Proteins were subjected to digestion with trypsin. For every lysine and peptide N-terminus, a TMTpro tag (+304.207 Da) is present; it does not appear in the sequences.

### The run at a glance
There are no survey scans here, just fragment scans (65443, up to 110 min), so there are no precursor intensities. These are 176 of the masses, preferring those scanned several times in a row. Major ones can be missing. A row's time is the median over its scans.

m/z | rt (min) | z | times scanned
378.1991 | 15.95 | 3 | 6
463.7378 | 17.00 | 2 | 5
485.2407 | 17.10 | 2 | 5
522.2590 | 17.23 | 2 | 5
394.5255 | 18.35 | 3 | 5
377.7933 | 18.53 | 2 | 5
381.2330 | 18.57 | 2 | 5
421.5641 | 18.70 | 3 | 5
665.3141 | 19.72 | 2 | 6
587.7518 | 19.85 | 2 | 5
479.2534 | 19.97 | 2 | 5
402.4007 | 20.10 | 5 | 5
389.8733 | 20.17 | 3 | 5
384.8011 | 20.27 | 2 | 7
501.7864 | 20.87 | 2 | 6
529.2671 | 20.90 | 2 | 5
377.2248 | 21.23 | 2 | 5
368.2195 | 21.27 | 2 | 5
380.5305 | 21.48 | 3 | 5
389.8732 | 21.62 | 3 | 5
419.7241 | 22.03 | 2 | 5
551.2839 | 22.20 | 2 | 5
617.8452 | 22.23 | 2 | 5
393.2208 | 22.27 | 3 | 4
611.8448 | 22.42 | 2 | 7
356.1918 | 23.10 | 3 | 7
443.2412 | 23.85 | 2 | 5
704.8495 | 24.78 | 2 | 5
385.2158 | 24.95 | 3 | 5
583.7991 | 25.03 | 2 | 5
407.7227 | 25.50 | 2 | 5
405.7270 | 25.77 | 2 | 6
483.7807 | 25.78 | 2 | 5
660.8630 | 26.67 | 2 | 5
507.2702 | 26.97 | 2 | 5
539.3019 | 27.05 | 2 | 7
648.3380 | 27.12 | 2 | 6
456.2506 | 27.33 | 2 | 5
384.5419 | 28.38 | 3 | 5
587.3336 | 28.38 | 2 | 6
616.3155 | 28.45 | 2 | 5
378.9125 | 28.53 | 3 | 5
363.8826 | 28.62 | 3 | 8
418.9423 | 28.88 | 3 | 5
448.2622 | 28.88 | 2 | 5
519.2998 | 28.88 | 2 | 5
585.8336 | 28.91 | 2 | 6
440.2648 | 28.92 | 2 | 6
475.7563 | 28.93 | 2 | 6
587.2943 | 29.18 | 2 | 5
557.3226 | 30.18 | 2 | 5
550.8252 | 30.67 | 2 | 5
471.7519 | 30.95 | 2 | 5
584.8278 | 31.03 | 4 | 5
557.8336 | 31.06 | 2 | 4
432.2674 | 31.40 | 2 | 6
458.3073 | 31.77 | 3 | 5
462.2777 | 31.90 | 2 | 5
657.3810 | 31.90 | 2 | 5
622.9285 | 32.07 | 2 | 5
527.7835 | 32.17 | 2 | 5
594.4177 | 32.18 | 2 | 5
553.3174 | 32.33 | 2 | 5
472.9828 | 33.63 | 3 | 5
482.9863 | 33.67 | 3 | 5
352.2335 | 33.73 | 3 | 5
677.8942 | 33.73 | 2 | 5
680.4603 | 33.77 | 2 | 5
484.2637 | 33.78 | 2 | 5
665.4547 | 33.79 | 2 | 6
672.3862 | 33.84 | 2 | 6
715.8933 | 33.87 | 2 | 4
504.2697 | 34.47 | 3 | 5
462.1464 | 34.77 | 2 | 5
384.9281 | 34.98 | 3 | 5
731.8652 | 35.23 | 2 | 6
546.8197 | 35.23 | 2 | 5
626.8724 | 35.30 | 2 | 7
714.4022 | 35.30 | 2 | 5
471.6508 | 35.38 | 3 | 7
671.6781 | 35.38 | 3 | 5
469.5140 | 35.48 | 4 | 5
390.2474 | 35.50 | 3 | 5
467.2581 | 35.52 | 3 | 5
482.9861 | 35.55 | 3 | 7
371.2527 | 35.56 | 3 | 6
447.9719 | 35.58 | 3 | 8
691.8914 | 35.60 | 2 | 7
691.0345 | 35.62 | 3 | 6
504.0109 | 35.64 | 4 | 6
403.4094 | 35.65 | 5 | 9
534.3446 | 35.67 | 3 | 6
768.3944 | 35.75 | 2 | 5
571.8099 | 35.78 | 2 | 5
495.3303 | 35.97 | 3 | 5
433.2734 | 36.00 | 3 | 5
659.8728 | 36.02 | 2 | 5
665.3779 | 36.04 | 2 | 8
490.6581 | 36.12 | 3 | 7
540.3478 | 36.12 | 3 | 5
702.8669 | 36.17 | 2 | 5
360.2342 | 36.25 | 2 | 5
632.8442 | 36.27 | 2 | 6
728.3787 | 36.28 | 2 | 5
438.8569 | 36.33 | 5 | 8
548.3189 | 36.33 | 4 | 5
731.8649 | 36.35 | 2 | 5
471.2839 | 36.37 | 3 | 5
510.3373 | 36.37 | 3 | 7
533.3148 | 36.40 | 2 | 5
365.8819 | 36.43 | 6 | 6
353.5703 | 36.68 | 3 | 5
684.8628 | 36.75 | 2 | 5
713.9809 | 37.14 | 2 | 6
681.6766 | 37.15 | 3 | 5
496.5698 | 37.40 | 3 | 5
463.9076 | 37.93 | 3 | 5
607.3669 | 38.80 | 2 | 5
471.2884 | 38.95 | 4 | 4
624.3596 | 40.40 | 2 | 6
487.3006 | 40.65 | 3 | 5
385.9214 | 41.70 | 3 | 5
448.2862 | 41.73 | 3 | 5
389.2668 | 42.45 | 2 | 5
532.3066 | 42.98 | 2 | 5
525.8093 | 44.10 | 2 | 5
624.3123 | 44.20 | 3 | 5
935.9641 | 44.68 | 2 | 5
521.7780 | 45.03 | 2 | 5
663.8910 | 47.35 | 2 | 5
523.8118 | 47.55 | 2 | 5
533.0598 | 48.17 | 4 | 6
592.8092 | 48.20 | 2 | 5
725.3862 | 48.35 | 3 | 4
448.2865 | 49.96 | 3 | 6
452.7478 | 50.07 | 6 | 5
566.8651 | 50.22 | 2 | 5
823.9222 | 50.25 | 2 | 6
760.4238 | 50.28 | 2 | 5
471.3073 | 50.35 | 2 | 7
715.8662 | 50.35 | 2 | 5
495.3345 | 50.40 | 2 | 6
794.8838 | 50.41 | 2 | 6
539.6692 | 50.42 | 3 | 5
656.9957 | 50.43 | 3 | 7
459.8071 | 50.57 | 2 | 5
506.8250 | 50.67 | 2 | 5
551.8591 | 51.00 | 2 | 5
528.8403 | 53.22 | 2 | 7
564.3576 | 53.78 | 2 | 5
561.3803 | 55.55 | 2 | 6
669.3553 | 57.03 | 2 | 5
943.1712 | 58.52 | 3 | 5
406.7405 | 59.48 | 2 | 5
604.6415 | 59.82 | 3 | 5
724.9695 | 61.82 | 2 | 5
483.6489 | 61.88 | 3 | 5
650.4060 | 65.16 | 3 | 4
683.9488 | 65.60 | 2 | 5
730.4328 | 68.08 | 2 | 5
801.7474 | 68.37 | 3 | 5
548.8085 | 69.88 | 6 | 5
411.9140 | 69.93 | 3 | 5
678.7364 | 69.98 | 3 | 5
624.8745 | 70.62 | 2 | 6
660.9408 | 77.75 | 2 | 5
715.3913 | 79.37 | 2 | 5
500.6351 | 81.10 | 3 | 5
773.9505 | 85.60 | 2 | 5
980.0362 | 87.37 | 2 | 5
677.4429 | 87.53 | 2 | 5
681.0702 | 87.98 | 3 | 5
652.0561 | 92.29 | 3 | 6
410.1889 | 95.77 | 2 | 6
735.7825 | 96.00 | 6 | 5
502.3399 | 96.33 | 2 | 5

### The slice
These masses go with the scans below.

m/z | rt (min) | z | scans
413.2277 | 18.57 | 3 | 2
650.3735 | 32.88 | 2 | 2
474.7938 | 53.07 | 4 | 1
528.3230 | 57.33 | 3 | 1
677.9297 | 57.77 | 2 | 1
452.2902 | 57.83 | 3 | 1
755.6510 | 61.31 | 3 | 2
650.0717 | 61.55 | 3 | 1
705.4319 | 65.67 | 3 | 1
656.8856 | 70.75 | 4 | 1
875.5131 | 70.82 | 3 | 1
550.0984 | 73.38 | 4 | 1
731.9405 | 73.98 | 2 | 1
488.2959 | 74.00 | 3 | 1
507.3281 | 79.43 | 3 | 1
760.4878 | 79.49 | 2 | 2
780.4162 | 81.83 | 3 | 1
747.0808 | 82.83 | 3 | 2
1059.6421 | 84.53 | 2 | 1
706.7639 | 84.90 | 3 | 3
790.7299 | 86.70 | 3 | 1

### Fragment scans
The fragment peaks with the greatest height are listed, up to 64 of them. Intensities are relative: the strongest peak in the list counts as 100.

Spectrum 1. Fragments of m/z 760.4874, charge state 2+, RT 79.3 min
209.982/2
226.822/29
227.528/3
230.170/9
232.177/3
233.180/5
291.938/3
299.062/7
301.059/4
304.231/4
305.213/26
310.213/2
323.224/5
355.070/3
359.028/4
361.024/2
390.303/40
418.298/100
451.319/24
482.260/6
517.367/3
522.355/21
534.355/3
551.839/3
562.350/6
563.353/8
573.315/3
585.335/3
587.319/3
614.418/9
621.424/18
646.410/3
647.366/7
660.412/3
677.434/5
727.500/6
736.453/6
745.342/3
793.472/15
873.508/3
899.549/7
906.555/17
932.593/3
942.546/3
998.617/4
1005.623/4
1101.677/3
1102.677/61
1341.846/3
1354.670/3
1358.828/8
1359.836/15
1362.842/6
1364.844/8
Possible identities:
#1 IPVLGDVAK 99%
Marked peaks:
209.982/2 "?"
226.822/29 "?"
227.528/3 "?"
230.170/9 "?"
232.177/3 "?"
233.180/5 "?"
291.938/3 "?"
299.062/7 "?"
301.059/4 "?"
304.231/4 "?"
305.213/26 "intact tag"
310.213/2 "int PVL"
323.224/5 "?"
355.070/3 "?"
359.028/4 "?"
361.024/2 "?"
390.303/40 "a_1"
418.298/100 "b_1"
451.319/24 "y_1"
482.260/6 "int PVLGD"
517.367/3 "?"
522.355/21 "y_2"
534.355/3 "?"
551.839/3 "y_8++"
562.350/6 "?"
563.353/8 "?"
573.315/3 "?"
585.335/3 "?"
587.319/3 "?"
614.418/9 "b_3"
621.424/18 "y_3"
646.410/3 "?"
647.366/7 "?"
660.412/3 "?"
677.434/5 "?"
727.500/6 "b_4"
736.453/6 "y_4"
745.342/3 "?"
793.472/15 "y_5"
873.508/3 "?"
899.549/7 "b_6"
906.555/17 "y_6"
932.593/3 "?"
942.546/3 "?"
998.617/4 "b_7"
1005.623/4 "y_7"
1101.677/3 "?"
1102.677/61 "y_8"
1341.846/3 "?"
1354.670/3 "?"
1358.828/8 "?"
1359.836/15 "?"
1362.842/6 "?"
1364.844/8 "?"

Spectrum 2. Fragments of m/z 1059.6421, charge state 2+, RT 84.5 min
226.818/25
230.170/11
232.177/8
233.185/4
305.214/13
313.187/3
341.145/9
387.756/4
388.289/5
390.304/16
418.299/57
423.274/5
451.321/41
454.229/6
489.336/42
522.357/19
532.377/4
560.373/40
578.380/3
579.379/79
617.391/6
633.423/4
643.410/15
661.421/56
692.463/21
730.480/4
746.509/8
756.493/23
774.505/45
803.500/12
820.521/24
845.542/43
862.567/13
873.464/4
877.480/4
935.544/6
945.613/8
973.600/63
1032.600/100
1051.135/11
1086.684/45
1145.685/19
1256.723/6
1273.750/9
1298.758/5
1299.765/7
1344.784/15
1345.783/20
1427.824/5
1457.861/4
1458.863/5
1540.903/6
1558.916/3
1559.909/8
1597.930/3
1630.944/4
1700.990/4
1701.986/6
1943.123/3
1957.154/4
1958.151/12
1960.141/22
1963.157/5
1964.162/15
Possible identities:
#1 LAATIAQLPDQIGAK 99%
Marked peaks:
226.818/25 "?"
230.170/11 "?"
232.177/8 "?"
233.185/4 "?"
305.214/13 "intact tag"
313.187/3 "int IAQ"
341.145/9 "int PDQ"
387.756/4 "?"
388.289/5 "?"
390.304/16 "a_1"
418.299/57 "b_1"
423.274/5 "?"
451.321/41 "y_1"
454.229/6 "int QLPD"
489.336/42 "b_2"
522.357/19 "y_2"
532.377/4 "a_3"
560.373/40 "b_3"
578.380/3 "?"
579.379/79 "y_3"
617.391/6 "?"
633.423/4 "a_4"
643.410/15 "b_4-H2O"
661.421/56 "b_4"
692.463/21 "y_4"
730.480/4 "?"
746.509/8 "a_5"
756.493/23 "b_5-H2O"
774.505/45 "b_5"
803.500/12 "y_5-NH3"
820.521/24 "y_5"
845.542/43 "b_6"
862.567/13 "?"
873.464/4 "?"
877.480/4 "?"
935.544/6 "y_6"
945.613/8 "?"
973.600/63 "b_7"
1032.600/100 "y_7"
1051.135/11 "p-NH3++"
1086.684/45 "b_8"
1145.685/19 "y_8"
1256.723/6 "y_9-NH3"
1273.750/9 "y_9"
1298.758/5 "b_10"
1299.765/7 "b_10 13C"
1344.784/15 "y_10"
1345.783/20 "y_10 13C"
1427.824/5 "?"
1457.861/4 "y_11"
1458.863/5 "y_11 13C"
1540.903/6 "y_12-H2O"
1558.916/3 "y_12"
1559.909/8 "?"
1597.930/3 "?"
1630.944/4 "?"
1700.990/4 "y_14"
1701.986/6 "y_14 13C"
1943.123/3 "?"
1957.154/4 "?"
1958.151/12 "?"
1960.141/22 "?"
1963.157/5 "?"
1964.162/15 "?"

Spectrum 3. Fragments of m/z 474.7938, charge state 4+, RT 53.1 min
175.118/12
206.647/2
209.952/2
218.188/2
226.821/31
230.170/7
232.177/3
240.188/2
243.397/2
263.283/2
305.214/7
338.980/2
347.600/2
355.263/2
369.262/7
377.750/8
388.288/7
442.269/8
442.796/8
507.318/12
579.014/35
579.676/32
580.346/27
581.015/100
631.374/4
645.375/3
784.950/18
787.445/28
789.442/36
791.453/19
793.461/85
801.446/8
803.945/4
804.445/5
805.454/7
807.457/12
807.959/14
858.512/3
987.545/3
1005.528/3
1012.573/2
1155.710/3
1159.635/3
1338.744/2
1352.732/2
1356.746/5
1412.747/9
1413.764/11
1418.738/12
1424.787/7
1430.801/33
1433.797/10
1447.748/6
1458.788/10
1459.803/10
Possible identities:
#1 KFEEFKR 90%
Marked peaks:
175.118/12 "y_1"
206.647/2 "?"
209.952/2 "?"
218.188/2 "?"
226.821/31 "?"
230.170/7 "?"
232.177/3 "?"
240.188/2 "?"
243.397/2 "?"
263.283/2 "?"
305.214/7 "intact tag"
338.980/2 "?"
347.600/2 "?"
355.263/2 "?"
369.262/7 "b_1++"
377.750/8 "y_3++"
388.288/7 "?"
442.269/8 "y_4++"
442.796/8 "b_2++"
507.318/12 "b_3++"
579.014/35 "?"
579.676/32 "?"
580.346/27 "?"
581.015/100 "?"
631.374/4 "?"
645.375/3 "b_5++"
784.950/18 "?"
787.445/28 "?"
789.442/36 "?"
791.453/19 "?"
793.461/85 "?"
801.446/8 "?"
803.945/4 "?"
804.445/5 "?"
805.454/7 "?"
807.457/12 "?"
807.959/14 "?"
858.512/3 "?"
987.545/3 "?"
1005.528/3 "?"
1012.573/2 "y_5"
1155.710/3 "?"
1159.635/3 "y_6"
1338.744/2 "?"
1352.732/2 "?"
1356.746/5 "?"
1412.747/9 "?"
1413.764/11 "?"
1418.738/12 "?"
1424.787/7 "?"
1430.801/33 "?"
1433.797/10 "?"
1447.748/6 "?"
1458.788/10 "?"
1459.803/10 "?"

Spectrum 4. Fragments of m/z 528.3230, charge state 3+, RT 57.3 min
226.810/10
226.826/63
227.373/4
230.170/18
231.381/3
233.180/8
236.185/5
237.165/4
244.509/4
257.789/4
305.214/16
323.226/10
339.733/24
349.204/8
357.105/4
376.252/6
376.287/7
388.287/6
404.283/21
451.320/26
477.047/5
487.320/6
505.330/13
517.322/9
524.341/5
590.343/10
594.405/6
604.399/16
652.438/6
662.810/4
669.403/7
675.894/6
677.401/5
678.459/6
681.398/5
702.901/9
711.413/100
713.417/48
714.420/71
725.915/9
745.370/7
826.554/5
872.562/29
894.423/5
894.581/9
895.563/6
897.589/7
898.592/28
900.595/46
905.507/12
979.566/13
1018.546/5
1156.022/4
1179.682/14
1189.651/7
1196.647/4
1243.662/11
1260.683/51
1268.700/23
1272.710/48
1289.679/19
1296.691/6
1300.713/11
Possible identities:
#1 VTVWDKAR 95%
Marked peaks:
226.810/10 "?"
226.826/63 "?"
227.373/4 "?"
230.170/18 "?"
231.381/3 "?"
233.180/8 "?"
236.185/5 "?"
237.165/4 "?"
244.509/4 "?"
257.789/4 "?"
305.214/16 "intact tag"
323.226/10 "?"
339.733/24 "y_3++"
349.204/8 "?"
357.105/4 "?"
376.252/6 "?"
376.287/7 "a_1"
388.287/6 "?"
404.283/21 "b_1"
451.320/26 "?"
477.047/5 "?"
487.320/6 "b_2-H2O"
505.330/13 "b_2"
517.322/9 "?"
524.341/5 "?"
590.343/10 "y_7++"
594.405/6 "?"
604.399/16 "b_3"
652.438/6 "?"
662.810/4 "?"
669.403/7 "b_6++"
675.894/6 "?"
677.401/5 "?"
678.459/6 "y_3"
681.398/5 "?"
702.901/9 "?"
711.413/100 "?"
713.417/48 "?"
714.420/71 "?"
725.915/9 "?"
745.370/7 "?"
826.554/5 "?"
872.562/29 "?"
894.423/5 "?"
894.581/9 "?"
895.563/6 "?"
897.589/7 "?"
898.592/28 "?"
900.595/46 "?"
905.507/12 "b_5"
979.566/13 "y_5"
1018.546/5 "?"
1156.022/4 "?"
1179.682/14 "y_7"
1189.651/7 "?"
1196.647/4 "?"
1243.662/11 "?"
1260.683/51 "?"
1268.700/23 "?"
1272.710/48 "?"
1289.679/19 "?"
1296.691/6 "?"
1300.713/11 "?"

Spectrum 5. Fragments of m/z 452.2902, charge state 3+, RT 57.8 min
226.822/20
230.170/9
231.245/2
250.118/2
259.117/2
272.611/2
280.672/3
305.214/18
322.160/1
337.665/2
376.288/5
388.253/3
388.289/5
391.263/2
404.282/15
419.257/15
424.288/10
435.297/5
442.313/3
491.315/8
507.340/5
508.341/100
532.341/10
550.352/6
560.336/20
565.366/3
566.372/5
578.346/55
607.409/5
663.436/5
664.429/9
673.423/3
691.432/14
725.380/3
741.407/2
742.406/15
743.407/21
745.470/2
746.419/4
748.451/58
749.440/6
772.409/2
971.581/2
Possible identities:
#1 VSSLGVGK 99%
Marked peaks:
226.822/20 "?"
230.170/9 "?"
231.245/2 "?"
250.118/2 "?"
259.117/2 "?"
272.611/2 "?"
280.672/3 "?"
305.214/18 "intact tag"
322.160/1 "?"
337.665/2 "?"
376.288/5 "a_1"
388.253/3 "?"
388.289/5 "?"
391.263/2 "?"
404.282/15 "b_1"
419.257/15 "?"
424.288/10 "?"
435.297/5 "?"
442.313/3 "?"
491.315/8 "b_2"
507.340/5 "?"
508.341/100 "y_2"
532.341/10 "?"
550.352/6 "a_3"
560.336/20 "b_3-H2O"
565.366/3 "?"
566.372/5 "?"
578.346/55 "b_3"
607.409/5 "y_3"
663.436/5 "a_4"
664.429/9 "y_4"
673.423/3 "b_4-H2O"
691.432/14 "b_4"
725.380/3 "?"
741.407/2 "?"
742.406/15 "?"
743.407/21 "?"
745.470/2 "?"
746.419/4 "?"
748.451/58 "b_5"
749.440/6 "?"
772.409/2 "?"
971.581/2 "?"

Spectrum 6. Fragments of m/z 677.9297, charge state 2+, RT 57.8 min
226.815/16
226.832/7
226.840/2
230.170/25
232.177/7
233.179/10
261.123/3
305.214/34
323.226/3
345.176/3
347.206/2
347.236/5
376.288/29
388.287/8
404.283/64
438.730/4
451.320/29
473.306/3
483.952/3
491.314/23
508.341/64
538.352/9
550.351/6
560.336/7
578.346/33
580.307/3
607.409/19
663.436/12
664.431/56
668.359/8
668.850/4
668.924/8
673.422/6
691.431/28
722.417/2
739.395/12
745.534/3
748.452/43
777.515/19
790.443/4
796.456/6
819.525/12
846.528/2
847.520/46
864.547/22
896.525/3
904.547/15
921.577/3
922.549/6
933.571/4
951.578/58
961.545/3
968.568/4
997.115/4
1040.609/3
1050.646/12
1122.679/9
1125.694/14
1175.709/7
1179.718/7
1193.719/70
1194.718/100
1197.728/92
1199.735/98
The same neutral mass as scan 5, in a different charge state and at about the same time. The peaks in common include that scan's b_1, b_2, b_3, b_4, b_5, y_2, y_3 and y_4.
Possible identities:
#1 VSSLGVGK 99%
Marked peaks:
226.815/16 "?"
226.832/7 "?"
226.840/2 "?"
230.170/25 "?"
232.177/7 "?"
233.179/10 "?"
261.123/3 "?"
305.214/34 "intact tag"
323.226/3 "?"
345.176/3 "int SSLG"
347.206/2 "?"
347.236/5 "?"
376.288/29 "a_1"
388.287/8 "?"
404.283/64 "b_1"
438.730/4 "?"
451.320/29 "y_1"
473.306/3 "b_2-H2O"
483.952/3 "?"
491.314/23 "b_2"
508.341/64 "y_2"
538.352/9 "?"
550.351/6 "a_3"
560.336/7 "b_3-H2O"
578.346/33 "b_3"
580.307/3 "?"
607.409/19 "y_3"
663.436/12 "a_4"
664.431/56 "y_4"
668.359/8 "?"
668.850/4 "?"
668.924/8 "p-H2O++"
673.422/6 "b_4-H2O"
691.431/28 "b_4"
722.417/2 "?"
739.395/12 "?"
745.534/3 "?"
748.452/43 "b_5"
777.515/19 "y_5"
790.443/4 "?"
796.456/6 "?"
819.525/12 "a_6"
846.528/2 "?"
847.520/46 "b_6"
864.547/22 "y_6"
896.525/3 "?"
904.547/15 "b_7"
921.577/3 "?"
922.549/6 "?"
933.571/4 "y_7-H2O"
951.578/58 "y_7"
961.545/3 "?"
968.568/4 "?"
997.115/4 "?"
1040.609/3 "?"
1050.646/12 "?"
1122.679/9 "?"
1125.694/14 "?"
1175.709/7 "?"
1179.718/7 "?"
1193.719/70 "?"
1194.718/100 "?"
1197.728/92 "?"
1199.735/98 "?"

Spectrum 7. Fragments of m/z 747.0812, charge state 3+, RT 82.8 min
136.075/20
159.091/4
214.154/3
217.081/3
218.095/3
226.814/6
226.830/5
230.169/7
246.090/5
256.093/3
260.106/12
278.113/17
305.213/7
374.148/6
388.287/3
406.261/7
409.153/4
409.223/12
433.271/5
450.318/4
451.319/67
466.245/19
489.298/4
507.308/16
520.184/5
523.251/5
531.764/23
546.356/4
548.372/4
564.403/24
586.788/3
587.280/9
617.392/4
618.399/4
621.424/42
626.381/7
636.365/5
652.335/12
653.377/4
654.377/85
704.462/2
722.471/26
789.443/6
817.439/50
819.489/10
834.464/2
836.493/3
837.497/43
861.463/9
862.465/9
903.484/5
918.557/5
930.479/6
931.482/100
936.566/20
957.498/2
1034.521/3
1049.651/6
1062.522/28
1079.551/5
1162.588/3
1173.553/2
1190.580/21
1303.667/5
Possible identities:
#1 TTFYNMQLVDTGLK 99%
Marked peaks:
136.075/20 "imm Y"
159.091/4 "?"
214.154/3 "?"
217.081/3 "int DT"
218.095/3 "int NM-CO"
226.814/6 "?"
226.830/5 "?"
230.169/7 "?"
246.090/5 "int NM"
256.093/3 "?"
260.106/12 "int MQ"
278.113/17 "int YN"
305.213/7 "intact tag"
374.148/6 "int NMQ"
388.287/3 "?"
406.261/7 "b_1"
409.153/4 "int YNM"
409.223/12 "?"
433.271/5 "?"
450.318/4 "?"
451.319/67 "y_1"
466.245/19 "?"
489.298/4 "b_2-H2O"
507.308/16 "b_2"
520.184/5 "?"
523.251/5 "?"
531.764/23 "?"
546.356/4 "?"
548.372/4 "?"
564.403/24 "y_2"
586.788/3 "?"
587.280/9 "?"
617.392/4 "?"
618.399/4 "?"
621.424/42 "y_3"
626.381/7 "a_3"
636.365/5 "b_3-H2O"
652.335/12 "?"
653.377/4 "?"
654.377/85 "b_3"
704.462/2 "y_4-H2O"
722.471/26 "y_4"
789.443/6 "a_4"
817.439/50 "b_4"
819.489/10 "y_5-H2O"
834.464/2 "?"
836.493/3 "?"
837.497/43 "y_5"
861.463/9 "?"
862.465/9 "?"
903.484/5 "a_5"
918.557/5 "y_6-H2O"
930.479/6 "?"
931.482/100 "b_5"
936.566/20 "y_6"
957.498/2 "?"
1034.521/3 "a_6"
1049.651/6 "y_7"
1062.522/28 "b_6"
1079.551/5 "?"
1162.588/3 "a_7"
1173.553/2 "b_7-NH3"
1190.580/21 "b_7"
1303.667/5 "b_8"

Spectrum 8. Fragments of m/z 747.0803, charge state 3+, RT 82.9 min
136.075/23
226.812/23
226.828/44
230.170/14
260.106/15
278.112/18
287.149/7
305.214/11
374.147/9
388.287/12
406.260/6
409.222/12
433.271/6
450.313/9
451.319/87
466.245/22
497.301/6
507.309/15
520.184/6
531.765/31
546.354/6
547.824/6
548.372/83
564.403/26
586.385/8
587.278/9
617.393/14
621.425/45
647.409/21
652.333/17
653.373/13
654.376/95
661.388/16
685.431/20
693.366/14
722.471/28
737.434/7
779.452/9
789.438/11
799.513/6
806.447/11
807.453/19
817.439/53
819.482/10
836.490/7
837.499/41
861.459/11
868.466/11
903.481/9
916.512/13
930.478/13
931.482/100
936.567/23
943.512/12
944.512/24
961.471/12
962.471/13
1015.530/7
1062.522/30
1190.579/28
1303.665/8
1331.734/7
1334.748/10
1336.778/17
Same precursor as scan 7 and at about the same time. Recurring here: that scan's b_7, b_8, y_1, y_2, y_3, y_4, y_5 and y_6.
Possible identities:
#1 TTFYNMQLVDTGLK 99%
Marked peaks:
136.075/23 "imm Y"
226.812/23 "?"
226.828/44 "?"
230.170/14 "?"
260.106/15 "int MQ"
278.112/18 "int YN"
287.149/7 "?"
305.214/11 "intact tag"
374.147/9 "int NMQ"
388.287/12 "?"
406.260/6 "b_1"
409.222/12 "?"
433.271/6 "?"
450.313/9 "?"
451.319/87 "y_1"
466.245/22 "?"
497.301/6 "?"
507.309/15 "b_2"
520.184/6 "?"
531.765/31 "?"
546.354/6 "?"
547.824/6 "?"
548.372/83 "?"
564.403/26 "y_2"
586.385/8 "?"
587.278/9 "?"
617.393/14 "?"
621.425/45 "y_3"
647.409/21 "?"
652.333/17 "?"
653.373/13 "?"
654.376/95 "b_3"
661.388/16 "?"
685.431/20 "?"
693.366/14 "?"
722.471/28 "y_4"
737.434/7 "?"
779.452/9 "?"
789.438/11 "?"
799.513/6 "?"
806.447/11 "?"
807.453/19 "?"
817.439/53 "b_4"
819.482/10 "y_5-H2O"
836.490/7 "?"
837.499/41 "y_5"
861.459/11 "?"
868.466/11 "?"
903.481/9 "a_5"
916.512/13 "?"
930.478/13 "?"
931.482/100 "b_5"
936.567/23 "y_6"
943.512/12 "?"
944.512/24 "?"
961.471/12 "?"
962.471/13 "?"
1015.530/7 "?"
1062.522/30 "b_6"
1190.579/28 "b_7"
1303.665/8 "b_8"
1331.734/7 "?"
1334.748/10 "?"
1336.778/17 "?"

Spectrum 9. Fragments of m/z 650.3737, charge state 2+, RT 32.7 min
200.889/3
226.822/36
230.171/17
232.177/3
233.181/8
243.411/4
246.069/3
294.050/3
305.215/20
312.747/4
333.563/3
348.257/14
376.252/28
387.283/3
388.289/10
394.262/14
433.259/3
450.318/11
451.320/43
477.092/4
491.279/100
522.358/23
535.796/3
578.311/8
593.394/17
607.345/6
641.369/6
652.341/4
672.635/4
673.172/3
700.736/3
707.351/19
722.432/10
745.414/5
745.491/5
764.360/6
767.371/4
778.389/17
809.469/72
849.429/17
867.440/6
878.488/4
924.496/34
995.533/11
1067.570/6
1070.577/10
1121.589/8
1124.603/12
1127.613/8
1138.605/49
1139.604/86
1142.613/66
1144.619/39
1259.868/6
Possible identities:
#1 AN(deam)SEAAK 99%
Marked peaks:
200.889/3 "?"
226.822/36 "?"
230.171/17 "?"
232.177/3 "?"
233.181/8 "?"
243.411/4 "?"
246.069/3 "?"
294.050/3 "?"
305.215/20 "intact tag"
312.747/4 "?"
333.563/3 "?"
348.257/14 "a_1"
376.252/28 "b_1"
387.283/3 "?"
388.289/10 "?"
394.262/14 "?"
433.259/3 "?"
450.318/11 "?"
451.320/43 "y_1"
477.092/4 "?"
491.279/100 "b_2"
522.358/23 "y_2"
535.796/3 "?"
578.311/8 "b_3"
593.394/17 "y_3"
607.345/6 "?"
641.369/6 "p-H2O++"
652.341/4 "?"
672.635/4 "?"
673.172/3 "?"
700.736/3 "?"
707.351/19 "b_4"
722.432/10 "y_4"
745.414/5 "?"
745.491/5 "?"
764.360/6 "?"
767.371/4 "?"
778.389/17 "b_5"
809.469/72 "y_5"
849.429/17 "b_6"
867.440/6 "?"
878.488/4 "?"
924.496/34 "y_6"
995.533/11 "?"
1067.570/6 "?"
1070.577/10 "?"
1121.589/8 "?"
1124.603/12 "?"
1127.613/8 "?"
1138.605/49 "?"
1139.604/86 "?"
1142.613/66 "?"
1144.619/39 "?"
1259.868/6 "?"

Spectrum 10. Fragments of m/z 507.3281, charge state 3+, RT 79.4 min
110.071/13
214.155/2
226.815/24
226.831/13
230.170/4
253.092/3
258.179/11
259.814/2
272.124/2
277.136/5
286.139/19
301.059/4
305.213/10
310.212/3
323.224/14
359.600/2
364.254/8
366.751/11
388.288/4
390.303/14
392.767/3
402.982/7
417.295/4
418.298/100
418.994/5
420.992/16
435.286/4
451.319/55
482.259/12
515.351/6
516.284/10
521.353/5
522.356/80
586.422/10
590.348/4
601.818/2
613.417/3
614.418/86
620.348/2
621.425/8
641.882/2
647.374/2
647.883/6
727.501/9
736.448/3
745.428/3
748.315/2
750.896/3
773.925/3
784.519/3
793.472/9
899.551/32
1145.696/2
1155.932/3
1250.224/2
The same neutral mass as scan 1, in a different charge state and at about the same time. Recurring here: that scan's b_3, b_4, b_6, y_1, y_2, y_3, y_4 and y_5.
Possible identities:
#1 IPVLGDVAK 99%
Marked peaks:
110.071/13 "?"
214.155/2 "?"
226.815/24 "?"
226.831/13 "?"
230.170/4 "?"
253.092/3 "?"
258.179/11 "?"
259.814/2 "?"
272.124/2 "int GDV"
277.136/5 "?"
286.139/19 "int LGD"
301.059/4 "?"
305.213/10 "intact tag"
310.212/3 "int PVL"
323.224/14 "?"
359.600/2 "?"
364.254/8 "?"
366.751/11 "?"
388.288/4 "?"
390.303/14 "a_1"
392.767/3 "?"
402.982/7 "?"
417.295/4 "?"
418.298/100 "b_1"
418.994/5 "?"
420.992/16 "?"
435.286/4 "?"
451.319/55 "y_1"
482.259/12 "int PVLGD"
515.351/6 "b_2"
516.284/10 "?"
521.353/5 "?"
522.356/80 "y_2"
586.422/10 "a_3"
590.348/4 "?"
601.818/2 "?"
613.417/3 "?"
614.418/86 "b_3"
620.348/2 "?"
621.425/8 "y_3"
641.882/2 "?"
647.374/2 "?"
647.883/6 "?"
727.501/9 "b_4"
736.448/3 "y_4"
745.428/3 "?"
748.315/2 "?"
750.896/3 "?"
773.925/3 "?"
784.519/3 "b_5"
793.472/9 "y_5"
899.551/32 "b_6"
1145.696/2 "?"
1155.932/3 "?"
1250.224/2 "?"

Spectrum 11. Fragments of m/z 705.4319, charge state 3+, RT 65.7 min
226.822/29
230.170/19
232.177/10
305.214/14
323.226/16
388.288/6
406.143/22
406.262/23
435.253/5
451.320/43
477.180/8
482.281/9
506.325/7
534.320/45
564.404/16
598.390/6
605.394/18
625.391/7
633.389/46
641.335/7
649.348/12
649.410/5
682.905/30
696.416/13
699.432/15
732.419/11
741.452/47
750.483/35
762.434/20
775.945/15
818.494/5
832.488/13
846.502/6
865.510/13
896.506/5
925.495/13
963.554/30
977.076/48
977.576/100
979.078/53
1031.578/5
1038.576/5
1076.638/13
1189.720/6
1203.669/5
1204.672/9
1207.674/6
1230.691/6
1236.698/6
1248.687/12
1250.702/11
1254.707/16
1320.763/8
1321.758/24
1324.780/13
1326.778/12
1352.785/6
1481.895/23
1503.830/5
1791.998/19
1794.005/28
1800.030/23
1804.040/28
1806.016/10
Possible identities:
#1 TQVPSKDWLK 99%
Marked peaks:
226.822/29 "?"
230.170/19 "?"
232.177/10 "?"
305.214/14 "intact tag"
323.226/16 "?"
388.288/6 "?"
406.143/22 "?"
406.262/23 "b_1"
435.253/5 "?"
451.320/43 "y_1"
477.180/8 "?"
482.281/9 "?"
506.325/7 "a_2"
534.320/45 "b_2"
564.404/16 "y_2"
598.390/6 "?"
605.394/18 "a_3"
625.391/7 "b_6++"
633.389/46 "b_3"
641.335/7 "?"
649.348/12 "?"
649.410/5 "y_5++"
682.905/30 "b_7++"
696.416/13 "?"
699.432/15 "p-H2O+++"
732.419/11 "int PSKD"
741.452/47 "y_7++"
750.483/35 "y_3"
762.434/20 "?"
775.945/15 "b_8++"
818.494/5 "?"
832.488/13 "b_9++"
846.502/6 "y_9-NH3++"
865.510/13 "y_4"
896.506/5 "?"
925.495/13 "?"
963.554/30 "?"
977.076/48 "?"
977.576/100 "?"
979.078/53 "?"
1031.578/5 "int PSKDWL"
1038.576/5 "?"
1076.638/13 "?"
1189.720/6 "?"
1203.669/5 "?"
1204.672/9 "?"
1207.674/6 "?"
1230.691/6 "?"
1236.698/6 "?"
1248.687/12 "?"
1250.702/11 "?"
1254.707/16 "?"
1320.763/8 "?"
1321.758/24 "?"
1324.780/13 "?"
1326.778/12 "?"
1352.785/6 "?"
1481.895/23 "y_7"
1503.830/5 "?"
1791.998/19 "?"
1794.005/28 "?"
1800.030/23 "?"
1804.040/28 "?"
1806.016/10 "?"

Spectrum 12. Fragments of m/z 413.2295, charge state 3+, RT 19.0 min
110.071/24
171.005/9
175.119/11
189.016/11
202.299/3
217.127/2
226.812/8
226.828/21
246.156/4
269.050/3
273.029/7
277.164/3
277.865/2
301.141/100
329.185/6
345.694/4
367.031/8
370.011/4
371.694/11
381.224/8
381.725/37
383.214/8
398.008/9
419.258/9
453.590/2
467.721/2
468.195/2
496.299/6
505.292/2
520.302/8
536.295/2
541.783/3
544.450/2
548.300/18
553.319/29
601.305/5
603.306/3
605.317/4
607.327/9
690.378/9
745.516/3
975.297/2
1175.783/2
Possible identities:
#1 NEHGLHAR 99%
Marked peaks:
110.071/24 "imm H"
171.005/9 "?"
175.119/11 "y_1"
189.016/11 "?"
202.299/3 "?"
217.127/2 "?"
226.812/8 "?"
226.828/21 "?"
246.156/4 "y_2"
269.050/3 "?"
273.029/7 "?"
277.164/3 "y_5++"
277.865/2 "?"
301.141/100 "?"
329.185/6 "?"
345.694/4 "y_6++"
367.031/8 "?"
370.011/4 "?"
371.694/11 "b_4++"
381.224/8 "?"
381.725/37 "?"
383.214/8 "y_3"
398.008/9 "?"
419.258/9 "b_1"
453.590/2 "?"
467.721/2 "?"
468.195/2 "?"
496.299/6 "y_4"
505.292/2 "?"
520.302/8 "a_2"
536.295/2 "y_5-NH3"
541.783/3 "?"
544.450/2 "?"
548.300/18 "b_2"
553.319/29 "y_5"
601.305/5 "?"
603.306/3 "?"
605.317/4 "?"
607.327/9 "?"
690.378/9 "y_6"
745.516/3 "?"
975.297/2 "?"
1175.783/2 "?"

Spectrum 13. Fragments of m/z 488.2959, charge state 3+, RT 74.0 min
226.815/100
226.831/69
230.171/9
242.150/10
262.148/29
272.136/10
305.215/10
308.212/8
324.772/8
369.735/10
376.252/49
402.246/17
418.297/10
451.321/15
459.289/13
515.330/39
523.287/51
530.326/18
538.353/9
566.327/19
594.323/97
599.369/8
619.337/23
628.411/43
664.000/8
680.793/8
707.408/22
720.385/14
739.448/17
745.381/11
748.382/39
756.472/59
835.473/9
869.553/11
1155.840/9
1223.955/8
Possible identities:
#1 AM(ox)AIQLIINR 99%
Marked peaks:
226.815/100 "?"
226.831/69 "?"
230.171/9 "?"
242.150/10 "int IQ"
262.148/29 "?"
272.136/10 "y_2-NH3"
305.215/10 "intact tag"
308.212/8 "?"
324.772/8 "?"
369.735/10 "?"
376.252/49 "b_1"
402.246/17 "y_3"
418.297/10 "?"
451.321/15 "?"
459.289/13 "b_2-CH4SO"
515.330/39 "y_4"
523.287/51 "b_2"
530.326/18 "b_3-CH4SO"
538.353/9 "?"
566.327/19 "a_3"
594.323/97 "b_3"
599.369/8 "?"
619.337/23 "?"
628.411/43 "y_5"
664.000/8 "?"
680.793/8 "?"
707.408/22 "b_4"
720.385/14 "?"
739.448/17 "y_6-NH3"
745.381/11 "?"
748.382/39 "?"
756.472/59 "y_6"
835.473/9 "b_5"
869.553/11 "y_7"
1155.840/9 "?"
1223.955/8 "?"

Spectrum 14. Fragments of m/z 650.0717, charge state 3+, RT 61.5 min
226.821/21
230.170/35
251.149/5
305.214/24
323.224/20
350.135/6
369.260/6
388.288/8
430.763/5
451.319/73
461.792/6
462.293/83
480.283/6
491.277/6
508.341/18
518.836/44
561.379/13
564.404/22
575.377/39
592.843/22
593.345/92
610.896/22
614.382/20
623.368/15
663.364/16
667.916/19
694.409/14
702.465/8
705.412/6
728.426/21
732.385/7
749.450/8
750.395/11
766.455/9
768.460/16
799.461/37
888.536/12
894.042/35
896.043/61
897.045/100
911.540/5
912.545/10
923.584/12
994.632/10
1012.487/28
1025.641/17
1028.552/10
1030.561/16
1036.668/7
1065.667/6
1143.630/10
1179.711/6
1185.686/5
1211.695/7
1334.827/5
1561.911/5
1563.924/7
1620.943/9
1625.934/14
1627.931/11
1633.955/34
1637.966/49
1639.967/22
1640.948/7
Possible identities:
#1 KADLIANYK 99%
Marked peaks:
226.821/21 "?"
230.170/35 "?"
251.149/5 "?"
305.214/24 "intact tag"
323.224/20 "?"
350.135/6 "?"
369.260/6 "b_1++"
388.288/8 "?"
430.763/5 "?"
451.319/73 "y_1"
461.792/6 "?"
462.293/83 "b_3++"
480.283/6 "?"
491.277/6 "?"
508.341/18 "?"
518.836/44 "b_4++"
561.379/13 "?"
564.404/22 "?"
575.377/39 "b_5++"
592.843/22 "?"
593.345/92 "?"
610.896/22 "b_6++"
614.382/20 "y_2"
623.368/15 "?"
663.364/16 "?"
667.916/19 "b_7++"
694.409/14 "?"
702.465/8 "?"
705.412/6 "?"
728.426/21 "y_3"
732.385/7 "?"
749.450/8 "b_8++"
750.395/11 "?"
766.455/9 "?"
768.460/16 "?"
799.461/37 "y_4"
888.536/12 "?"
894.042/35 "?"
896.043/61 "?"
897.045/100 "?"
911.540/5 "?"
912.545/10 "y_5"
923.584/12 "b_3"
994.632/10 "?"
1012.487/28 "?"
1025.641/17 "?"
1028.552/10 "?"
1030.561/16 "?"
1036.668/7 "b_4"
1065.667/6 "?"
1143.630/10 "?"
1179.711/6 "?"
1185.686/5 "?"
1211.695/7 "y_8"
1334.827/5 "b_7"
1561.911/5 "?"
1563.924/7 "?"
1620.943/9 "?"
1625.934/14 "?"
1627.931/11 "?"
1633.955/34 "?"
1637.966/49 "?"
1639.967/22 "?"
1640.948/7 "?"

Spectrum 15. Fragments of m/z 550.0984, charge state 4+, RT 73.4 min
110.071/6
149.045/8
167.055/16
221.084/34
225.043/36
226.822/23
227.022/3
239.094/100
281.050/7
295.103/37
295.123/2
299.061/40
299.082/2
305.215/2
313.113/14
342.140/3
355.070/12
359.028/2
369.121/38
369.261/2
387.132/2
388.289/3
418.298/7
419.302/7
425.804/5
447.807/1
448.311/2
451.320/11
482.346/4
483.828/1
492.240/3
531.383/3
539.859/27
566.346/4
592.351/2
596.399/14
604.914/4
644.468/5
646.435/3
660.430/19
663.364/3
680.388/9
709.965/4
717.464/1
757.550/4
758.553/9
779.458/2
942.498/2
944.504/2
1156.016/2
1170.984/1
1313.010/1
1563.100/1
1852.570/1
Possible identities:
#1 KLIDLQVVNDK 99%
Marked peaks:
110.071/6 "?"
149.045/8 "?"
167.055/16 "?"
221.084/34 "?"
225.043/36 "?"
226.822/23 "?"
227.022/3 "?"
239.094/100 "?"
281.050/7 "?"
295.103/37 "?"
295.123/2 "?"
299.061/40 "?"
299.082/2 "?"
305.215/2 "intact tag"
313.113/14 "?"
342.140/3 "?"
355.070/12 "?"
359.028/2 "?"
369.121/38 "?"
369.261/2 "b_1++"
387.132/2 "?"
388.289/3 "?"
418.298/7 "?"
419.302/7 "?"
425.804/5 "b_2++"
447.807/1 "?"
448.311/2 "?"
451.320/11 "y_1"
482.346/4 "b_3++"
483.828/1 "?"
492.240/3 "?"
531.383/3 "?"
539.859/27 "b_4++"
566.346/4 "y_2"
592.351/2 "?"
596.399/14 "b_5++"
604.914/4 "?"
644.468/5 "?"
646.435/3 "?"
660.430/19 "b_6++"
663.364/3 "y_3-NH3"
680.388/9 "y_3"
709.965/4 "b_7++"
717.464/1 "?"
757.550/4 "?"
758.553/9 "?"
779.458/2 "y_4"
942.498/2 "?"
944.504/2 "?"
1156.016/2 "?"
1170.984/1 "?"
1313.010/1 "?"
1563.100/1 "?"
1852.570/1 "?"

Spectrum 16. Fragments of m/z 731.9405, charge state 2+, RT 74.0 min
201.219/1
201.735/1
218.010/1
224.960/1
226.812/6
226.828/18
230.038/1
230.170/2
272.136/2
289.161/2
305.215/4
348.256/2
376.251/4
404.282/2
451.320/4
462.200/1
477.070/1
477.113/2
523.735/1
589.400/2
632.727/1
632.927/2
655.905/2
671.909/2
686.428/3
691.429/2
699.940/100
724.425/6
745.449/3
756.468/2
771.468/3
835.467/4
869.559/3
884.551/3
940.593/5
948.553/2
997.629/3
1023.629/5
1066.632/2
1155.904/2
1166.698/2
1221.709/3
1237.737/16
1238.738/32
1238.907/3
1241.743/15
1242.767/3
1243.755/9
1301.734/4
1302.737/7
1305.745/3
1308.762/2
The same neutral mass as scan 13, in a different charge state and at about the same time. Shared peaks include scan 13's b_1, b_5, y_6 and y_7.
Possible identities:
#1 AM(ox)AIQLIINR 90%
Marked peaks:
201.219/1 "?"
201.735/1 "?"
218.010/1 "?"
224.960/1 "?"
226.812/6 "?"
226.828/18 "?"
230.038/1 "?"
230.170/2 "?"
272.136/2 "y_2-NH3"
289.161/2 "y_2"
305.215/4 "intact tag"
348.256/2 "a_1"
376.251/4 "b_1"
404.282/2 "?"
451.320/4 "?"
462.200/1 "?"
477.070/1 "?"
477.113/2 "?"
523.735/1 "?"
589.400/2 "?"
632.727/1 "?"
632.927/2 "?"
655.905/2 "?"
671.909/2 "?"
686.428/3 "?"
691.429/2 "?"
699.940/100 "p-CH4SO++"
724.425/6 "?"
745.449/3 "?"
756.468/2 "y_6"
771.468/3 "b_5-CH4SO"
835.467/4 "b_5"
869.559/3 "y_7"
884.551/3 "b_6-CH4SO"
940.593/5 "y_8"
948.553/2 "b_6"
997.629/3 "?"
1023.629/5 "y_9-CH4SO"
1066.632/2 "?"
1155.904/2 "?"
1166.698/2 "?"
1221.709/3 "?"
1237.737/16 "?"
1238.738/32 "?"
1238.907/3 "?"
1241.743/15 "?"
1242.767/3 "?"
1243.755/9 "?"
1301.734/4 "?"
1302.737/7 "?"
1305.745/3 "?"
1308.762/2 "?"

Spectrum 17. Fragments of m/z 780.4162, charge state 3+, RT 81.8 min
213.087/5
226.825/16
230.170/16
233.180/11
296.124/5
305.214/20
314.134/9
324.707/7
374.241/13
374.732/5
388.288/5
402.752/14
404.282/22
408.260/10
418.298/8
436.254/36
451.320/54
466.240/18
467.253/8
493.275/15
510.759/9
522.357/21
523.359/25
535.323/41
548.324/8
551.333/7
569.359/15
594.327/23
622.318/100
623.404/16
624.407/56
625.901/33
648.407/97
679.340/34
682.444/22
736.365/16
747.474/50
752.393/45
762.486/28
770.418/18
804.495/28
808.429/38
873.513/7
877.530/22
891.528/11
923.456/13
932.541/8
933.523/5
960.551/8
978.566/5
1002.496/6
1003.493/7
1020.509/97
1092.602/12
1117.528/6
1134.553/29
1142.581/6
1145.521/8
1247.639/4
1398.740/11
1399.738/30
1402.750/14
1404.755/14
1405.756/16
Possible identities:
#1 VMLVGSSNLNPDTLQGSFR 99%
Marked peaks:
213.087/5 "?"
226.825/16 "?"
230.170/16 "?"
233.180/11 "?"
296.124/5 "int PDT-H2O"
305.214/20 "intact tag"
314.134/9 "int PDT"
324.707/7 "?"
374.241/13 "?"
374.732/5 "?"
388.288/5 "?"
402.752/14 "?"
404.282/22 "b_1"
408.260/10 "?"
418.298/8 "?"
436.254/36 "?"
451.320/54 "?"
466.240/18 "y_4"
467.253/8 "?"
493.275/15 "?"
510.759/9 "y_9++"
522.357/21 "?"
523.359/25 "?"
535.323/41 "b_2"
548.324/8 "?"
551.333/7 "?"
569.359/15 "?"
594.327/23 "?"
622.318/100 "?"
623.404/16 "?"
624.407/56 "?"
625.901/33 "?"
648.407/97 "b_3"
679.340/34 "?"
682.444/22 "?"
736.365/16 "?"
747.474/50 "b_4"
752.393/45 "?"
762.486/28 "?"
770.418/18 "?"
804.495/28 "b_5"
808.429/38 "y_7"
873.513/7 "b_6-H2O"
877.530/22 "?"
891.528/11 "b_6"
923.456/13 "y_8"
932.541/8 "?"
933.523/5 "?"
960.551/8 "b_7-H2O"
978.566/5 "b_7"
1002.496/6 "y_9-H2O"
1003.493/7 "y_9-H2O 13C"
1020.509/97 "y_9"
1092.602/12 "b_8"
1117.528/6 "y_10-NH3"
1134.553/29 "y_10"
1142.581/6 "?"
1145.521/8 "?"
1247.639/4 "y_11"
1398.740/11 "?"
1399.738/30 "?"
1402.750/14 "?"
1404.755/14 "?"
1405.756/16 "?"

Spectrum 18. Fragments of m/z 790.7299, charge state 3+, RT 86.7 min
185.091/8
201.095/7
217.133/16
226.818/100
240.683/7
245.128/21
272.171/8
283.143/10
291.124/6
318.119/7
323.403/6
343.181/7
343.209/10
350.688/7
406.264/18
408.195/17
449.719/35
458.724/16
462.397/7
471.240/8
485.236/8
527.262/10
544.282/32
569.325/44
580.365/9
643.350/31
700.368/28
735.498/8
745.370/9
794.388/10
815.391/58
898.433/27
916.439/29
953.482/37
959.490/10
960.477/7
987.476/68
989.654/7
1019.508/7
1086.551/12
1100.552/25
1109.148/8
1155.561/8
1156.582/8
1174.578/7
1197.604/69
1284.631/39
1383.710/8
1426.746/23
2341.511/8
Possible identities:
#1 TYMDTAVSPFYFVSNAPR 99%
Marked peaks:
185.091/8 "int SP"
201.095/7 "?"
217.133/16 "int PF-CO"
226.818/100 "?"
240.683/7 "?"
245.128/21 "int PF"
272.171/8 "y_2"
283.143/10 "?"
291.124/6 "?"
318.119/7 "?"
323.403/6 "?"
343.181/7 "?"
343.209/10 "y_3"
350.688/7 "?"
406.264/18 "b_1"
408.195/17 "?"
449.719/35 "?"
458.724/16 "?"
462.397/7 "?"
471.240/8 "?"
485.236/8 "?"
527.262/10 "y_5-NH3"
544.282/32 "y_5"
569.325/44 "b_2"
580.365/9 "?"
643.350/31 "y_6"
700.368/28 "b_3"
735.498/8 "?"
745.370/9 "?"
794.388/10 "?"
815.391/58 "b_4"
898.433/27 "b_5-H2O"
916.439/29 "b_5"
953.482/37 "y_8"
959.490/10 "?"
960.477/7 "?"
987.476/68 "b_6"
989.654/7 "?"
1019.508/7 "?"
1086.551/12 "b_7"
1100.552/25 "y_9"
1109.148/8 "?"
1155.561/8 "b_8-H2O"
1156.582/8 "?"
1174.578/7 "?"
1197.604/69 "y_10"
1284.631/39 "y_11"
1383.710/8 "y_12"
1426.746/23 "?"
2341.511/8 "?"

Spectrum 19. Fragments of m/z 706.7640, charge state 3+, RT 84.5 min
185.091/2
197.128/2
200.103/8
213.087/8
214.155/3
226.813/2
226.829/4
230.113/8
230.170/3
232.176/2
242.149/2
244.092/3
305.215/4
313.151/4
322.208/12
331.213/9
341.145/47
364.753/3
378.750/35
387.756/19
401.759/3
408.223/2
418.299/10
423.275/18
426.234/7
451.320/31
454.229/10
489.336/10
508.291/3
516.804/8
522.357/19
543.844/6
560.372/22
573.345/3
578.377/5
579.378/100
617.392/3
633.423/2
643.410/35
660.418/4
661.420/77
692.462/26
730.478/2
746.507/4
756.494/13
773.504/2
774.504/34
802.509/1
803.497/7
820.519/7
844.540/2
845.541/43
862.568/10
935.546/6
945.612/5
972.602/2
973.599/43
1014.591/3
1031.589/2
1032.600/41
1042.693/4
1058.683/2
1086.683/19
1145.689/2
Same neutral mass as scan 2, in a different charge state and at about the same time. Shared peaks include scan 2's y_1, y_2, y_3, y_4, y_5, y_6, y_7 and y_8.
Possible identities:
#1 LAATIAQLPDQIGAK 99%
Marked peaks:
185.091/2 "int PD-CO"
197.128/2 "?"
200.103/8 "int AQ"
213.087/8 "int PD"
214.155/3 "int QL-CO"
226.813/2 "?"
226.829/4 "?"
230.113/8 "?"
230.170/3 "?"
232.176/2 "?"
242.149/2 "int QL"
244.092/3 "int DQ"
305.215/4 "intact tag"
313.151/4 "?"
322.208/12 "?"
331.213/9 "?"
341.145/47 "int PDQ"
364.753/3 "?"
378.750/35 "?"
387.756/19 "?"
401.759/3 "?"
408.223/2 "?"
418.299/10 "b_1"
423.275/18 "?"
426.234/7 "?"
451.320/31 "y_1"
454.229/10 "int QLPD"
489.336/10 "b_2"
508.291/3 "y_7-NH3++"
516.804/8 "y_7++"
522.357/19 "y_2"
543.844/6 "?"
560.372/22 "b_3"
573.345/3 "y_8++"
578.377/5 "?"
579.378/100 "y_3"
617.392/3 "?"
633.423/2 "a_4"
643.410/35 "b_4-H2O"
660.418/4 "?"
661.420/77 "b_4"
692.462/26 "y_4"
730.478/2 "?"
746.507/4 "a_5"
756.494/13 "b_5-H2O"
773.504/2 "?"
774.504/34 "b_5"
802.509/1 "?"
803.497/7 "y_5-NH3"
820.519/7 "y_5"
844.540/2 "?"
845.541/43 "b_6"
862.568/10 "?"
935.546/6 "y_6"
945.612/5 "?"
972.602/2 "?"
973.599/43 "b_7"
1014.591/3 "y_7-H2O"
1031.589/2 "?"
1032.600/41 "y_7"
1042.693/4 "?"
1058.683/2 "a_8"
1086.683/19 "b_8"
1145.689/2 "y_8"

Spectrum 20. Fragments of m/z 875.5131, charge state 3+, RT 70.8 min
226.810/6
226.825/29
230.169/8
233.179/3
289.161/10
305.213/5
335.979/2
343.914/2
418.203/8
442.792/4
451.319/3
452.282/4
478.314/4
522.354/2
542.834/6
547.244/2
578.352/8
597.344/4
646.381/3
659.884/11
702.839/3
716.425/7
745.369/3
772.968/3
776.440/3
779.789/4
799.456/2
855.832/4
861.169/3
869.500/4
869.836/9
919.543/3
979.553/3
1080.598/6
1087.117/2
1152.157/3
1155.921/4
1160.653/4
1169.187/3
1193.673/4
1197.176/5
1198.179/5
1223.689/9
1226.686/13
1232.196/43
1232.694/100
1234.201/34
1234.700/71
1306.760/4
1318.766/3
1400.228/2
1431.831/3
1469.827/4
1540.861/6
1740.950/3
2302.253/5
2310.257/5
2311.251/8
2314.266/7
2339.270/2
Possible identities:
#1 FKAEAYILTKEEGGR 99%
Marked peaks:
226.810/6 "?"
226.825/29 "?"
230.169/8 "?"
233.179/3 "?"
289.161/10 "y_3"
305.213/5 "intact tag"
335.979/2 "?"
343.914/2 "?"
418.203/8 "y_4"
442.792/4 "b_2++"
451.319/3 "?"
452.282/4 "b_1"
478.314/4 "b_3++"
522.354/2 "?"
542.834/6 "b_4++"
547.244/2 "y_5"
578.352/8 "b_5++"
597.344/4 "y_8++"
646.381/3 "?"
659.884/11 "b_6++"
702.839/3 "?"
716.425/7 "b_7++"
745.369/3 "?"
772.968/3 "b_8++"
776.440/3 "?"
779.789/4 "?"
799.456/2 "?"
855.832/4 "?"
861.169/3 "?"
869.500/4 "p-H2O+++"
869.836/9 "p-NH3+++"
919.543/3 "?"
979.553/3 "y_6"
1080.598/6 "y_7"
1087.117/2 "y_14++"
1152.157/3 "?"
1155.921/4 "?"
1160.653/4 "?"
1169.187/3 "?"
1193.673/4 "y_8"
1197.176/5 "?"
1198.179/5 "?"
1223.689/9 "?"
1226.686/13 "?"
1232.196/43 "?"
1232.694/100 "?"
1234.201/34 "?"
1234.700/71 "?"
1306.760/4 "y_9"
1318.766/3 "b_6"
1400.228/2 "?"
1431.831/3 "b_7"
1469.827/4 "y_10"
1540.861/6 "y_11"
1740.950/3 "y_13"
2302.253/5 "?"
2310.257/5 "?"
2311.251/8 "?"
2314.266/7 "?"
2339.270/2 "?"

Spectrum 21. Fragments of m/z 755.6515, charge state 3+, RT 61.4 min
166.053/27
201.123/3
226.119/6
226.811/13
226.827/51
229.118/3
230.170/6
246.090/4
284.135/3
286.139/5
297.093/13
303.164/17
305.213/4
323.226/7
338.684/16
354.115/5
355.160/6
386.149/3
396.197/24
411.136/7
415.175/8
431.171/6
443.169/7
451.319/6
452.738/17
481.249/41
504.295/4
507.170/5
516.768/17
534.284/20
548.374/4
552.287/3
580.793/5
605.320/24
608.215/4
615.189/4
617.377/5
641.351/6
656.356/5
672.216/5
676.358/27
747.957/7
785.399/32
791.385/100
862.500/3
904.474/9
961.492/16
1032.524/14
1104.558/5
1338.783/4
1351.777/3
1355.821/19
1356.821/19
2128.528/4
Possible identities:
#1 NDAADLGAAGGMGGMGGM(ox)GGMM(ox) 95%
Marked peaks:
166.053/27 "y_1"
201.123/3 "?"
226.119/6 "?"
226.811/13 "?"
226.827/51 "?"
229.118/3 "?"
230.170/6 "?"
246.090/4 "int GGM"
284.135/3 "?"
286.139/5 "int DLG"
297.093/13 "y_2"
303.164/17 "?"
305.213/4 "intact tag"
323.226/7 "?"
338.684/16 "?"
354.115/5 "y_3"
355.160/6 "?"
386.149/3 "?"
396.197/24 "?"
411.136/7 "y_4"
415.175/8 "?"
431.171/6 "?"
443.169/7 "?"
451.319/6 "?"
452.738/17 "?"
481.249/41 "?"
504.295/4 "?"
507.170/5 "?"
516.768/17 "?"
534.284/20 "b_2"
548.374/4 "?"
552.287/3 "?"
580.793/5 "?"
605.320/24 "b_3"
608.215/4 "y_7-CH4SO"
615.189/4 "y_6"
617.377/5 "?"
641.351/6 "?"
656.356/5 "?"
672.216/5 "y_7"
676.358/27 "b_4"
747.957/7 "?"
785.399/32 "?"
791.385/100 "b_5"
862.500/3 "?"
904.474/9 "b_6"
961.492/16 "b_7"
1032.524/14 "b_8"
1104.558/5 "?"
1338.783/4 "?"
1351.777/3 "?"
1355.821/19 "?"
1356.821/19 "?"
2128.528/4 "?"

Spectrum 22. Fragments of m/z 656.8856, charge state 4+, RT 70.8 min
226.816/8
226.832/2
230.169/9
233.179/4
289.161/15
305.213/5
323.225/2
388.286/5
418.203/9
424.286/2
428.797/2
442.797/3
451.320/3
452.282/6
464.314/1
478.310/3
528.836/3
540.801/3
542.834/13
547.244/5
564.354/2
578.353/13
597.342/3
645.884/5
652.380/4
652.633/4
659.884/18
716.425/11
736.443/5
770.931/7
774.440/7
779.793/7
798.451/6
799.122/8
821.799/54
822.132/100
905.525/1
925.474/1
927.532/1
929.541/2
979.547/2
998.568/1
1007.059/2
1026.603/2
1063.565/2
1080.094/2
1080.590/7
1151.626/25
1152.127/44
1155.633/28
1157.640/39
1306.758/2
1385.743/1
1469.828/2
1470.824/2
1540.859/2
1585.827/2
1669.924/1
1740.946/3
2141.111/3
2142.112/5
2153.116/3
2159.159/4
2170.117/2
The same neutral mass as scan 20, at another charge and at about the same time. Recurring here: scan 20's y_5, y_6, y_7, y_8++, y_9, y_10, y_11 and y_13.
Possible identities:
#1 FKAEAYILTKEEGGR 99%
Marked peaks:
226.816/8 "?"
226.832/2 "?"
230.169/9 "?"
233.179/4 "?"
289.161/15 "y_3"
305.213/5 "intact tag"
323.225/2 "?"
388.286/5 "?"
418.203/9 "y_4"
424.286/2 "a_1"
428.797/2 "?"
442.797/3 "b_2++"
451.320/3 "?"
452.282/6 "b_1"
464.314/1 "?"
478.310/3 "b_3++"
528.836/3 "?"
540.801/3 "y_7++"
542.834/13 "b_4++"
547.244/5 "y_5"
564.354/2 "?"
578.353/13 "b_5++"
597.342/3 "y_8++"
645.884/5 "?"
652.380/4 "p-H2O++++"
652.633/4 "p-NH3++++"
659.884/18 "b_6++"
716.425/11 "b_7++"
736.443/5 "b_11+++"
770.931/7 "y_11++"
774.440/7 "?"
779.793/7 "?"
798.451/6 "?"
799.122/8 "?"
821.799/54 "?"
822.132/100 "?"
905.525/1 "?"
925.474/1 "?"
927.532/1 "?"
929.541/2 "?"
979.547/2 "y_6"
998.568/1 "?"
1007.059/2 "?"
1026.603/2 "?"
1063.565/2 "y_7-NH3"
1080.094/2 "?"
1080.590/7 "y_7"
1151.626/25 "?"
1152.127/44 "?"
1155.633/28 "?"
1157.640/39 "?"
1306.758/2 "y_9"
1385.743/1 "?"
1469.828/2 "y_10"
1470.824/2 "y_10 13C"
1540.859/2 "y_11"
1585.827/2 "?"
1669.924/1 "?"
1740.946/3 "y_13"
2141.111/3 "?"
2142.112/5 "?"
2153.116/3 "?"
2159.159/4 "?"
2170.117/2 "?"

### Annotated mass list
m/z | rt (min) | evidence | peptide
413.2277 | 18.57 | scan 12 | NEHGLHAR
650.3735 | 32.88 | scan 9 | AN(deam)SEAAK
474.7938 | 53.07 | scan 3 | KFEEFKR
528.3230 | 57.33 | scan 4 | VTVWDKAR
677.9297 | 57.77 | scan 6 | VSSLGVGK
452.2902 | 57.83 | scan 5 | VSSLGVGK
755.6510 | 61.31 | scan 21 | NDAADLGAAGGMGGMGGM(ox)GGMM(ox)
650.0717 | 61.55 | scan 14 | KADLIANYK
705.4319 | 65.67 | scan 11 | TQVPSKDWLK
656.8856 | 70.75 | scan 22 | FKAEAYILTKEEGGR
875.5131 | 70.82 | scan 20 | FKAEAYILTKEEGGR
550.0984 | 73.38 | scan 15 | KLIDLQVVNDK
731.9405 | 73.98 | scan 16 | AM(ox)AIQLIINR
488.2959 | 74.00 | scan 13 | AM(ox)AIQLIINR
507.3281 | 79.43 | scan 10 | IPVLGDVAK
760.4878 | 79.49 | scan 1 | IPVLGDVAK
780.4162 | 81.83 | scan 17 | VMLVGSSNLNPDTLQGSFR
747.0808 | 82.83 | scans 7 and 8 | TTFYNMQLVDTGLK
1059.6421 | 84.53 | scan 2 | LAATIAQLPDQIGAK
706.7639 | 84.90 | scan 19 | LAATIAQLPDQIGAK
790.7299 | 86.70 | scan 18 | TYMDTAVSPFYFVSNAPR